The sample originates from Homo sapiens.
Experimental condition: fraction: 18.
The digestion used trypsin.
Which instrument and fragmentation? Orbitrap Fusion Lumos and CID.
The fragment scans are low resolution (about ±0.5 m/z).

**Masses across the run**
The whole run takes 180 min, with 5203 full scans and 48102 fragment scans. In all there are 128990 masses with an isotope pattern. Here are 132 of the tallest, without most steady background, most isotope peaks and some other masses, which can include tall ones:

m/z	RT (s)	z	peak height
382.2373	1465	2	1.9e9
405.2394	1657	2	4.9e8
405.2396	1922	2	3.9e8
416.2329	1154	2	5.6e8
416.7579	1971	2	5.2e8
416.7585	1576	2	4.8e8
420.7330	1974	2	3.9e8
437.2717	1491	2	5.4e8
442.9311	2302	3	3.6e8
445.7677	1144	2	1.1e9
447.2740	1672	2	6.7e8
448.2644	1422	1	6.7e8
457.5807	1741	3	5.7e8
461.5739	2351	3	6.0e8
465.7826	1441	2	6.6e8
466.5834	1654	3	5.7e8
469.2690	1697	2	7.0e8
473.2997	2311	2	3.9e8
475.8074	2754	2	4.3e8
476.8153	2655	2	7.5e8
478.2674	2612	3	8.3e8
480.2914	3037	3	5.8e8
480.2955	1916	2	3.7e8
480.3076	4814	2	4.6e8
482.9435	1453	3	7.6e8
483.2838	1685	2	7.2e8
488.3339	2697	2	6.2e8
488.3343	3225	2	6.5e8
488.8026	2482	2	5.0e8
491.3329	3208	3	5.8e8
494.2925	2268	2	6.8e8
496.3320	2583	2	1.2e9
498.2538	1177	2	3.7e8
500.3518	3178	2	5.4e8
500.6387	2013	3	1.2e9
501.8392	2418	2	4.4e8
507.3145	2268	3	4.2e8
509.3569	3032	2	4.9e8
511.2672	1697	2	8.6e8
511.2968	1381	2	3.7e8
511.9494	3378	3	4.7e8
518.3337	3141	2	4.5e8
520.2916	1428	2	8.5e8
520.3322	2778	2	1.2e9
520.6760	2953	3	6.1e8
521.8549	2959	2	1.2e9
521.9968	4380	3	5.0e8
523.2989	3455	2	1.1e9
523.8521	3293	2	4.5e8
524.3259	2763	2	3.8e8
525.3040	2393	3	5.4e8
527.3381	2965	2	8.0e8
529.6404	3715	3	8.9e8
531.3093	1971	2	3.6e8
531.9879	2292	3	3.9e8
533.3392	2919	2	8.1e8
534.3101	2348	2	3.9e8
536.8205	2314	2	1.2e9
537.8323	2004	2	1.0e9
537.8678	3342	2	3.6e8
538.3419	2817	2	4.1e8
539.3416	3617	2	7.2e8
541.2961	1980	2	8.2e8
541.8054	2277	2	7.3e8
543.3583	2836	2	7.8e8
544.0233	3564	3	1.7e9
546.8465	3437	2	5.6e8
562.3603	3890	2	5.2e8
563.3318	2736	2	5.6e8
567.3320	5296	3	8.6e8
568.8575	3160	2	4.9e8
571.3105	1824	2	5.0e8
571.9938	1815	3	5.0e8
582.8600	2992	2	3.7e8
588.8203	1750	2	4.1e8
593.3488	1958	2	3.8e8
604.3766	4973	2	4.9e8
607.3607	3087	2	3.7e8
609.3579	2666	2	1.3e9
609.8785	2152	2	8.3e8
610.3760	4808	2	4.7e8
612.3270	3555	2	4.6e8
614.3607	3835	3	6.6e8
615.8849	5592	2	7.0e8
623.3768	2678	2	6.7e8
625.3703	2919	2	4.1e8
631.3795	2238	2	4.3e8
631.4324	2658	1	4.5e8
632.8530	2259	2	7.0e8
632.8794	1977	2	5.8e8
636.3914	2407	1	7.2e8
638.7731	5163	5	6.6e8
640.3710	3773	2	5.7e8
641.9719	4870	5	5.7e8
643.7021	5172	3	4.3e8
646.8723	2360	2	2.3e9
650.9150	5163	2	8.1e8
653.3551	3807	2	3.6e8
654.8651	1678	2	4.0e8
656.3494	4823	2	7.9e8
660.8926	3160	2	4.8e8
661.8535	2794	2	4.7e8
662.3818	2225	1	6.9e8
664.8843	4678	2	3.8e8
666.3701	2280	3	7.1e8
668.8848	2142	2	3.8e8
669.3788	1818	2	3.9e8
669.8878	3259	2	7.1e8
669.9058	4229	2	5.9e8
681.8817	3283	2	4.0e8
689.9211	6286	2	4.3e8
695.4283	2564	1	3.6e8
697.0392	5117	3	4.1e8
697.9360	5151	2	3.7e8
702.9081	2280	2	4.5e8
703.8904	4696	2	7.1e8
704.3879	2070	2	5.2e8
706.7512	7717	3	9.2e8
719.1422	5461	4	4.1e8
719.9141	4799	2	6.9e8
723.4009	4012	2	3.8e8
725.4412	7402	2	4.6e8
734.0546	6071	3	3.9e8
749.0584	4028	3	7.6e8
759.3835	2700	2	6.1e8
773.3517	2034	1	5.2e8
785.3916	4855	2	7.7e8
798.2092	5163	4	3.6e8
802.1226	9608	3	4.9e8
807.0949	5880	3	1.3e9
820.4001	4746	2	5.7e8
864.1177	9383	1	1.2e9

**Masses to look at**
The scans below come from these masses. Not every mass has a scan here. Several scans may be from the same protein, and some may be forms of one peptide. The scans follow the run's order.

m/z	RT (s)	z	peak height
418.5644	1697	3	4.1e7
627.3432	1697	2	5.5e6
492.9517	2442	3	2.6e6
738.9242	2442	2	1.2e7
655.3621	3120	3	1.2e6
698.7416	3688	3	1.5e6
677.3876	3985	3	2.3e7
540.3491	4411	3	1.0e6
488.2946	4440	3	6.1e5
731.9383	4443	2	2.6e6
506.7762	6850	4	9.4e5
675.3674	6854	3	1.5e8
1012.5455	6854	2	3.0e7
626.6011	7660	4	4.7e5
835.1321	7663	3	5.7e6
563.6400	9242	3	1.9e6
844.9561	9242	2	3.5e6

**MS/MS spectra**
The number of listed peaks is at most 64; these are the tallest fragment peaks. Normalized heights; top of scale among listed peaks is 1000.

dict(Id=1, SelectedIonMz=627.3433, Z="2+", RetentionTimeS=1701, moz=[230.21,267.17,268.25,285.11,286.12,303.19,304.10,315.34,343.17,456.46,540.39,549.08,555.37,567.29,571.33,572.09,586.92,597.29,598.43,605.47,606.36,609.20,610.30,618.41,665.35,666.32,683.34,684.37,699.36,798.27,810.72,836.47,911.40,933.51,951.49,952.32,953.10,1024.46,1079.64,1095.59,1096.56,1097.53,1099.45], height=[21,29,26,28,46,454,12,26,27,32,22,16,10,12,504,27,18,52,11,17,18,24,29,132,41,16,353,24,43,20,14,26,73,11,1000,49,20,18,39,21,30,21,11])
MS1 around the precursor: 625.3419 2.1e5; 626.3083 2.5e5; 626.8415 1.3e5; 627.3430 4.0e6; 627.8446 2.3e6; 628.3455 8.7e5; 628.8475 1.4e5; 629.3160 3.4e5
Candidates:
  (tmt)-LLDQHDQR [99%]
From: Transcription initiation factor IIE subunit beta (GTF2E2, P29084)
Marked peaks:
b6+	951.49
b3+	571.33
y2+	303.19
y5+	683.34
precursor-H2O++	618.41
y7+	911.40
b6+ isotope	952.32
y2-NH3+	286.12
b4+	699.36
y5-H2O+	665.35
b7+	1079.64
y2-H2O+	285.11
b1+	343.17
a1+	315.34
b5+	836.47
y5+ isotope	684.37
b6-H2O+	933.51

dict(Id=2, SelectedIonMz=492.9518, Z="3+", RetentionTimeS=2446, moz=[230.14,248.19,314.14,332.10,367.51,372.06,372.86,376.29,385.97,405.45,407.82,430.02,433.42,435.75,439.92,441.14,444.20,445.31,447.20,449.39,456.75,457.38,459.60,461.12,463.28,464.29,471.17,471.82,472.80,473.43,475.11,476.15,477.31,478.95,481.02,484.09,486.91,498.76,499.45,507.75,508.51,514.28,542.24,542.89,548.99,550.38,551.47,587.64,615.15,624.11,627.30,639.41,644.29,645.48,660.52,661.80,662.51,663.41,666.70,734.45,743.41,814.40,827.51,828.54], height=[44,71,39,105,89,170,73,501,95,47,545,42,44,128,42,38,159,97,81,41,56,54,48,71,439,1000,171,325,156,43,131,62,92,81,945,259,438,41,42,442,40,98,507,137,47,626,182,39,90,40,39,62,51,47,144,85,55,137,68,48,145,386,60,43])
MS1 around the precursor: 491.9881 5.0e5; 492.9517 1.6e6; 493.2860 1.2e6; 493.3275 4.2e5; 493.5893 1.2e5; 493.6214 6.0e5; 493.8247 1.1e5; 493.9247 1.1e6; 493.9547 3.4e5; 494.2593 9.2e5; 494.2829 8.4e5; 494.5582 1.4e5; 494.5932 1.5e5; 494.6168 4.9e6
Candidates:
  (tmt)-GNDQVAISSK(tmt) [99%]
From: General transcription and DNA repair factor IIH helicase subunit XPD (ERCC2, P18074)
Marked peaks:
b7++	464.29
y7++	481.02
y3+	550.38
b6++	407.82
b9-H2O++	542.24
y1+	376.29
b8++	507.75
y2+	463.28
precursor-H2O+++	486.91
b6+	814.40
b5++	372.06
b5+	743.41
y4+	663.41
b4+	644.29
y5+	734.45
b4-NH3+	627.30

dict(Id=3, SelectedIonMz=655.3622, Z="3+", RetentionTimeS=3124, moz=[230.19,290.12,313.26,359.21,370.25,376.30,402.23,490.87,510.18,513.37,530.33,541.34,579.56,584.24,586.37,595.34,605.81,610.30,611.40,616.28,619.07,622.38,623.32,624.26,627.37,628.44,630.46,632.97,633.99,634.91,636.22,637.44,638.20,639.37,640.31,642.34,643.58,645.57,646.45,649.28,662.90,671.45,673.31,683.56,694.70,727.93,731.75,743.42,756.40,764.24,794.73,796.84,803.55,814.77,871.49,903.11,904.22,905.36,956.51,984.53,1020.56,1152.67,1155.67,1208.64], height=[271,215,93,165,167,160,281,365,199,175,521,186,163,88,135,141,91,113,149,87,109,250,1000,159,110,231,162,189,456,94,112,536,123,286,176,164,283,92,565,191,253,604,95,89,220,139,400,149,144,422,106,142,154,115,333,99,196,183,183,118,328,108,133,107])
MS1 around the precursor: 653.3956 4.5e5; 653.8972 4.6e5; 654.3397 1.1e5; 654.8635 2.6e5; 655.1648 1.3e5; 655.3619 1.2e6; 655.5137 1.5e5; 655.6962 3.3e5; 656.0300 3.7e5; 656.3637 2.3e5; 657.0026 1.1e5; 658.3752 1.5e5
Candidates:
  (tmt)-EC(triox)LK(tmt)LDQDHK(tmt) [90%]
From: DnaJ homolog subfamily C member 3 (DNAJC3, Q13217)
Marked peaks:
b3+	623.32
y7++	671.45
b9+++ or y9-H2O+++	530.33
b4++	490.87
y5+	871.49
y3+	628.44
b2+	510.18
y2+	513.37
b1+	359.21
y1+	376.30
b3+ isotope	624.26
y9++	803.55
y3-NH3+	611.40
y4+	756.40
a3+	595.34
y8++	727.93
y6+	984.53
y3-H2O+	610.30
b6+	1208.64

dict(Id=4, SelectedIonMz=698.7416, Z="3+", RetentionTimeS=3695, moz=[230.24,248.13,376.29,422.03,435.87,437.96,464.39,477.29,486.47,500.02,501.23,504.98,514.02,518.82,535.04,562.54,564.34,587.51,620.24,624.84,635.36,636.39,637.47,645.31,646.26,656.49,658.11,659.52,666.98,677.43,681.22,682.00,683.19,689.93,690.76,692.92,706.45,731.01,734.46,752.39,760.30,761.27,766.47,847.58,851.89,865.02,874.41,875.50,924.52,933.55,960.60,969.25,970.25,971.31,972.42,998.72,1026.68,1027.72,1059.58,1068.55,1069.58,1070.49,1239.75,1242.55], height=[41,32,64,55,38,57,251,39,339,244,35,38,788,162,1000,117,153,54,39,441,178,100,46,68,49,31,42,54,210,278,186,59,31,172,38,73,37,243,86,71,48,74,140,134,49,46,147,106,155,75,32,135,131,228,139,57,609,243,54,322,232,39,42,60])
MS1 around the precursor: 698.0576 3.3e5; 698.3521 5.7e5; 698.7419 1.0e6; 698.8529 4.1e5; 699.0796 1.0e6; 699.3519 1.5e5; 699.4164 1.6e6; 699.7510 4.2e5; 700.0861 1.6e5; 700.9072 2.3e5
Candidates:
  (tmt)-K(tmt)PSVGVPPPASPSYPR [99%]
From: NHS-like protein 3 (NHSL3, Q9P206)
Marked peaks:
y10++	535.04
b6++	514.02
b6+	1026.68
y9++	486.47
y10+	1068.55
b5++	464.39
b6+ isotope	1027.72
y10+ isotope	1069.58
y9+	971.31
y8+	874.41
y9+ isotope	972.42
b7++	562.54
y8+ isotope	875.50
precursor-H2O+++	692.92
y8++	437.96
b1+	587.51
b9++	659.52
y7-NH3+	760.30
b4++	435.87
b15++	960.60
a2+	656.49

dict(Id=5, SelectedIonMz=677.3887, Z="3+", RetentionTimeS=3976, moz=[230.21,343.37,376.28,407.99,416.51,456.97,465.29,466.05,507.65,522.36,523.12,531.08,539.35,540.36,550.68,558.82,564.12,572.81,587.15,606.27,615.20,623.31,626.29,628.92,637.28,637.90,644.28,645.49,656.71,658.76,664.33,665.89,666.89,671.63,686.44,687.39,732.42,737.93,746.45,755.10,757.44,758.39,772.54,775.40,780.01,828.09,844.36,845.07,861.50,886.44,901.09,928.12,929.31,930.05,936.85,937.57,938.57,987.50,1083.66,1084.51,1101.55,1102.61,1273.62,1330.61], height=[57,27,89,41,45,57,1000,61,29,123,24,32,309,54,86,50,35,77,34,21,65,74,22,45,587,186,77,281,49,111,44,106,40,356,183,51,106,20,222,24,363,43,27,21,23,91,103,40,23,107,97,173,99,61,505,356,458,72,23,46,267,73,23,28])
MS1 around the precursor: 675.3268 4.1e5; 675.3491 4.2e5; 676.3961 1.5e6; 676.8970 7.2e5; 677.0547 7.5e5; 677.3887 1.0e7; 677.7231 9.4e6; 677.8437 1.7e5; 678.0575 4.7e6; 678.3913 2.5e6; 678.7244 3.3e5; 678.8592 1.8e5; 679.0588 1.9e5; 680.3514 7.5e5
Candidates:
  (tmt)-LK(tmt)NDNTEAFYK(tmt) [99%]
From: DnaJ homolog subfamily C member 3 (DNAJC3, Q13217)
Marked peaks:
b4++	465.29
b7++	637.28
y4+	757.44
precursor-H2O+++	671.63
y2+	539.35
y7+	1101.55
b9++	746.45
y3+	686.44
b5++	522.36
y5+	886.44
y9++	665.89
y10++	844.36
b10++	828.09
y1+	376.28
b6++	572.81
y7+ isotope	1102.61
y6+	987.50
y2+ isotope	540.36
y3+ isotope	687.39
y7-NH3+	1084.51
y4+ isotope	758.39
y9+	1330.61
b1+	343.37
b7+	1273.62

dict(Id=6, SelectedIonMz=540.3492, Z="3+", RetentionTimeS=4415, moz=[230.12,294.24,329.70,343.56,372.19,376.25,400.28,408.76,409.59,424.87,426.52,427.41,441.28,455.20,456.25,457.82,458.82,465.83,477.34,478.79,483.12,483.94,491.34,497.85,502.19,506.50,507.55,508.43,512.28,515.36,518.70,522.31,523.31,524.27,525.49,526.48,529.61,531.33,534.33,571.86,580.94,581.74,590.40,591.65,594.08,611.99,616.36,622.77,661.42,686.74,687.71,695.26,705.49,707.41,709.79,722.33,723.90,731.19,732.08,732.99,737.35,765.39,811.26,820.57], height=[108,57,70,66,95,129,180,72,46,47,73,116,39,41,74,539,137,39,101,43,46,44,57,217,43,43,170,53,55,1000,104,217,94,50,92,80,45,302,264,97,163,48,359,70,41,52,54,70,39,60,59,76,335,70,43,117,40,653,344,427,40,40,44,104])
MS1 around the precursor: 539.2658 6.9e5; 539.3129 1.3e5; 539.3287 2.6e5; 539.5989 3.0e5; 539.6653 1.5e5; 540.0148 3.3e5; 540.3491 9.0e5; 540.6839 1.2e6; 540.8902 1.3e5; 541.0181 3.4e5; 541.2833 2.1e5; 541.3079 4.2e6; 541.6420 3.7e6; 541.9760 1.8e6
Candidates:
  (tmt)-K(tmt)VLDDLTK(tmt) [99%]
From: E3 ubiquitin-protein ligase listerin (LTN1, O94822)
Marked peaks:
b5++	515.36
b4++	457.82
y3+	590.40
y4+	705.49
precursor-H2O+++	534.33
b3++	400.28
y1+	376.25
y5+	820.57
y2+	477.34
b6++	571.86

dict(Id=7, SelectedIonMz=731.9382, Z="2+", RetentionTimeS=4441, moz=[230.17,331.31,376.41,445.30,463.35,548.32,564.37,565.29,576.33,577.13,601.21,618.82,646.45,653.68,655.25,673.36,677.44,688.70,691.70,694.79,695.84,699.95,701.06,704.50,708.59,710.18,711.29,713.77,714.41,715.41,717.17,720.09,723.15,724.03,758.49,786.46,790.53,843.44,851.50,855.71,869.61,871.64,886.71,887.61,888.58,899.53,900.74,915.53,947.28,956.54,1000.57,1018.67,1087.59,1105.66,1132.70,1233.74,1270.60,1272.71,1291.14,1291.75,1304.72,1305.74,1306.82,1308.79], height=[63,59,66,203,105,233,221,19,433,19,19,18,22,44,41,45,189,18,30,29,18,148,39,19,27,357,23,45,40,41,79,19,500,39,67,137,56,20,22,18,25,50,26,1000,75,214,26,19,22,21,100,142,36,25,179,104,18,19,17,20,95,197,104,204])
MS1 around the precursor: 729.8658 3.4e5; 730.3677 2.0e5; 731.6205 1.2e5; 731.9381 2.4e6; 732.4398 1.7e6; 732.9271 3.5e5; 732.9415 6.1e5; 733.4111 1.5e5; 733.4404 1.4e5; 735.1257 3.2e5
Candidates:
  (tmt)-TNMPIITSK(tmt) [99%]
From: tRNA-splicing endonuclease subunit Sen2 (TSEN2, Q8NCE0)
Marked peaks:
y6+	887.61
precursor-H2O++	723.15
b3+	576.33
a3+	548.32
y3+	564.37
b6+	899.53
b2+	445.30
y4+	677.44
y8+	1132.70
y7+	1018.67
b5+	786.46
y2+	463.35
b7+	1000.57
y6+ isotope	888.58
a5+	758.49
y1+	376.41
b1+	331.31
y5+	790.53
a6+	871.64
b4+	673.36
b8+	1087.59
y6-H2O+	869.61
b3+ isotope	577.13
y3+ isotope	565.29

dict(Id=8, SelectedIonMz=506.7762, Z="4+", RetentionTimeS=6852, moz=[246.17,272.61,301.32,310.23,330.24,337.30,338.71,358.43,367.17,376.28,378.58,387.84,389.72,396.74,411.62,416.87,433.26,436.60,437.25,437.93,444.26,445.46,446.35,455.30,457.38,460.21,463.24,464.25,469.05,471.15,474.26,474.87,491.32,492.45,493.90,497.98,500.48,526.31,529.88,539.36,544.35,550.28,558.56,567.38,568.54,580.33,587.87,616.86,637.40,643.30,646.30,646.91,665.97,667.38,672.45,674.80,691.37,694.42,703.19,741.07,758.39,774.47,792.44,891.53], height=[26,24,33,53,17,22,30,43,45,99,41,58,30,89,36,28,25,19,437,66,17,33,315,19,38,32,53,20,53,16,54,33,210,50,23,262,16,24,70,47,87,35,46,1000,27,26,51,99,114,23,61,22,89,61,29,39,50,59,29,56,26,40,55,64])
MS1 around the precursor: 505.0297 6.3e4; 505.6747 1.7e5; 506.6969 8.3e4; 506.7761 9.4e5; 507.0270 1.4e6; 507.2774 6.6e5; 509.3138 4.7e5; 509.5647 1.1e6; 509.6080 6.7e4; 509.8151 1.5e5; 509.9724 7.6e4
Candidates:
  (tmt)-NISFTVWDVGGQDK(tmt) [99%]
From: ADP-ribosylation factor 1 (ARF1, P84077) (or a close relative)
Marked peaks:
y8++	567.38
b6++	446.35
y2+	491.32
b9-H2O++	637.40
y9++	616.86
y1+	376.28
b5++	396.74
b10-H2O++	665.97
b3+	544.35
b6+	891.53
y10++	667.38
b5+	792.44
y2+ isotope	492.45
b4+	691.37
b5-H2O+	774.47
b2+	457.38
b3-H2O+	526.31

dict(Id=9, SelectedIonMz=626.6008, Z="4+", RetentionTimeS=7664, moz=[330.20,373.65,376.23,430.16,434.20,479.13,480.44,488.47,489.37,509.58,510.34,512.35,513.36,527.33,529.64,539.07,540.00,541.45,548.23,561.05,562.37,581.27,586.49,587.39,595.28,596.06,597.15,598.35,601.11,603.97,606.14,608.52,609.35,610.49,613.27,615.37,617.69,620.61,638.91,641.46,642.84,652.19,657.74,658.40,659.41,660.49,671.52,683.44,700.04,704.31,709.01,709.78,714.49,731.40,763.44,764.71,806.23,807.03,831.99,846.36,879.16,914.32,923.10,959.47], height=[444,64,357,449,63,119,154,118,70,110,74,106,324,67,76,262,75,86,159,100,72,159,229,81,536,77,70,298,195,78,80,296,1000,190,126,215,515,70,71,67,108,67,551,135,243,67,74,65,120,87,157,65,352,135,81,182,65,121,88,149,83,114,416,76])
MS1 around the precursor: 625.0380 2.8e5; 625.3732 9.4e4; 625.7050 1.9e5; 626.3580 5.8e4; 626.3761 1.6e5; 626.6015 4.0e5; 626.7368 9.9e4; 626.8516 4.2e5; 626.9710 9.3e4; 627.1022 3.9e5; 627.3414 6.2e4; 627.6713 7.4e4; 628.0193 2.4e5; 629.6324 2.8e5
Candidates:
  (tmt)-EQMIDLQNLLTTQSPSVK(tmt) [99%]
From: U3 small nucleolar RNA-associated protein 14 homolog A (UTP14A, Q9BVJ6)
Marked peaks:
b9++	657.74
y9++	595.28
y4++	330.20
b14++	923.10
y1+	376.23
b10++	714.49
y8++	539.07
y4+	659.41
y11++	709.01
b5+	846.36
b4+	731.40
y7++	488.47
b6+	959.47
y3+	562.37
y4-H2O+	641.46
y4+ isotope	660.49
y10++	652.19

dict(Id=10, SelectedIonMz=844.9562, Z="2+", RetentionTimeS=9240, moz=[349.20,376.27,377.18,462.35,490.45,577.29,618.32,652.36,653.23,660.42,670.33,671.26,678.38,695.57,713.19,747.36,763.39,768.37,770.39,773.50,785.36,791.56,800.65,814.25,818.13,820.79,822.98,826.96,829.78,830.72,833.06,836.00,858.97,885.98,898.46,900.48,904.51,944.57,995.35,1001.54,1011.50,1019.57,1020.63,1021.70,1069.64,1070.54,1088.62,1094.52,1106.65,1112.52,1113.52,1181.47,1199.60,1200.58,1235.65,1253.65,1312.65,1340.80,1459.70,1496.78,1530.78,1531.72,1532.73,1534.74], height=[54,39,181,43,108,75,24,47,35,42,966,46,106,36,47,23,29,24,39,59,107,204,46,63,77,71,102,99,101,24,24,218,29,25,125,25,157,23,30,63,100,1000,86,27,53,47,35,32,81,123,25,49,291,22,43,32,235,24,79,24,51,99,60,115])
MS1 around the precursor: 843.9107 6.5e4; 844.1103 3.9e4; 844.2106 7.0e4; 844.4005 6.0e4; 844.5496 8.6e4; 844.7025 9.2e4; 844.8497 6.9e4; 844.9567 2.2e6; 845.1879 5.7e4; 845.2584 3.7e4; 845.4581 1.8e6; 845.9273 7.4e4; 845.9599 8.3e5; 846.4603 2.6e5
Candidates:
  (tmt)-FLSTLLDSFSSSR [99%]
From: E3 ubiquitin-protein ligase listerin (LTN1, O94822)
Marked peaks:
b7+	1019.57
y6+	670.33
y11+	1199.60
y12+	1312.65
precursor-H2O++	836.00
b5+	791.56
b1+	377.18
b6+	904.51
y8+	898.46
y10+	1112.52
b2+	490.45
y7+	785.36
b4+	678.38
y9+	1011.50
b7+ isotope	1020.63
b8+	1106.65
b3+	577.29
b7-H2O+	1001.54
b5-H2O+	773.50
y11-H2O+	1181.47
y6-H2O+	652.36
y6+ isotope	671.26
a2+	462.35
b9-H2O+	1235.65
b4-H2O+	660.42
b8-H2O+	1088.62
y10-H2O+	1094.52
b9+	1253.65
a5+	763.39
y10+ isotope	1113.52
b12-H2O+	1496.78
b10+	1340.80
y7-NH3+	768.37
y11+ isotope	1200.58

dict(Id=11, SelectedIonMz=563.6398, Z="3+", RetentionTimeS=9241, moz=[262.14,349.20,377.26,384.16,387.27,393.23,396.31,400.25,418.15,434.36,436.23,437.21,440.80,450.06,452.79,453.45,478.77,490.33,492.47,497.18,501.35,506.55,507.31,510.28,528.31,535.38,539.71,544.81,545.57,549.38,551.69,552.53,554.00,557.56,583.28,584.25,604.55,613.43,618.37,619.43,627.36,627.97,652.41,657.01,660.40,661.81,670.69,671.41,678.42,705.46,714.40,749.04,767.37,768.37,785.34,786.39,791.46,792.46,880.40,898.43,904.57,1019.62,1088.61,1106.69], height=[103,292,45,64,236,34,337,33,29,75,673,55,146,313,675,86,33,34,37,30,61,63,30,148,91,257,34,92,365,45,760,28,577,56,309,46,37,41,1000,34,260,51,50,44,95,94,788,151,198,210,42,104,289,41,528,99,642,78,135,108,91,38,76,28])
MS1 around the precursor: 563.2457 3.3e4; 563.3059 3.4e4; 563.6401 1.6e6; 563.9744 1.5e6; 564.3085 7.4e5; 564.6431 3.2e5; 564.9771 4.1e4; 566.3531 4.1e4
The same neutral mass as scan 10, in a different charge state and at about the same time. Shared peaks include scan 10's b2+, b4+, b5+, b6+, b7+, b8+, y7+ and y8+.
Candidates:
  (tmt)-FLSTLLDSFSSSR [99%]
From: E3 ubiquitin-protein ligase listerin (LTN1, O94822)
Marked peaks:
b9-H2O++	618.37
b10++	670.69
b6++	452.79
y4+	436.23
b5+	791.46
b8++	554.00
y7+	785.34
b5++	396.31
y8++	450.06
y5+	583.28
y3+	349.20
y7-H2O+	767.37
b9++	627.36
b11-H2O++	705.46
b4+	678.42
b7++	510.28
y8-H2O++	440.80
y8-H2O+	880.40
y8+	898.43
b12-H2O++	749.04
y2+	262.14
y7+ isotope	786.39
b4-H2O+	660.40
b10-H2O++	661.81
b8-H2O++	544.81
b6+	904.57
b5+ isotope	792.46
b8-H2O+	1088.61
y7-H2O++	384.16
b7-H2O++	501.35
y4+ isotope	437.21
y5+ isotope	584.25
a3+	549.38
b1+	377.26
y12++	657.01
b11++	714.40
b7+	1019.62
y7++	393.23
b2+	490.33
y4-H2O+	418.15
b8+	1106.69

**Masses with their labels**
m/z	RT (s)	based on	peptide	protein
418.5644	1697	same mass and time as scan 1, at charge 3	(tmt)-LLDQHDQR	GTF2E2
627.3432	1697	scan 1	(tmt)-LLDQHDQR	GTF2E2
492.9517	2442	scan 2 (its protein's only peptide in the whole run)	(tmt)-GNDQVAISSK(tmt)	ERCC2 (rests on one peptide)
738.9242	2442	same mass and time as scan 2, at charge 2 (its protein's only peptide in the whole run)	(tmt)-GNDQVAISSK(tmt)	ERCC2 (rests on one peptide)
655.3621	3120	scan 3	(tmt)-EC(triox)LK(tmt)LDQDHK(tmt)	DNAJC3
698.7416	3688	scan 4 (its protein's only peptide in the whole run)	(tmt)-K(tmt)PSVGVPPPASPSYPR	NHSL3 (rests on one peptide)
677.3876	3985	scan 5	(tmt)-LK(tmt)NDNTEAFYK(tmt)	DNAJC3
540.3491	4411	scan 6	(tmt)-K(tmt)VLDDLTK(tmt)	LTN1
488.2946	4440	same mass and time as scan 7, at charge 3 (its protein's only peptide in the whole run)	(tmt)-TNMPIITSK(tmt)	TSEN2 (rests on one peptide)
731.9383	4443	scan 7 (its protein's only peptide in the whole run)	(tmt)-TNMPIITSK(tmt)	TSEN2 (rests on one peptide)
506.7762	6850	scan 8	(tmt)-NISFTVWDVGGQDK(tmt)	ARF1 (or a close relative)
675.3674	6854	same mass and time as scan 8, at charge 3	(tmt)-NISFTVWDVGGQDK(tmt)	ARF1 (or a close relative)
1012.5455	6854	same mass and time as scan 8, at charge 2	(tmt)-NISFTVWDVGGQDK(tmt)	ARF1 (or a close relative)
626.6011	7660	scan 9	(tmt)-EQMIDLQNLLTTQSPSVK(tmt)	UTP14A
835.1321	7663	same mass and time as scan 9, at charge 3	(tmt)-EQMIDLQNLLTTQSPSVK(tmt)	UTP14A
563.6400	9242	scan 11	(tmt)-FLSTLLDSFSSSR	LTN1
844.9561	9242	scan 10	(tmt)-FLSTLLDSFSSSR	LTN1

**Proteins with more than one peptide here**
- Scans 3 and 5: 2 peptides of DnaJ homolog subfamily C member 3 (DNAJC3, Q13217). These scans cover residues 217-227 and 247-256 of its 504 residues.
- Scans 6, 10 and 11: 2 peptides of E3 ubiquitin-protein ligase listerin (LTN1, O94822). These scans cover residues 616-628 and 700-707 of its 1766 residues.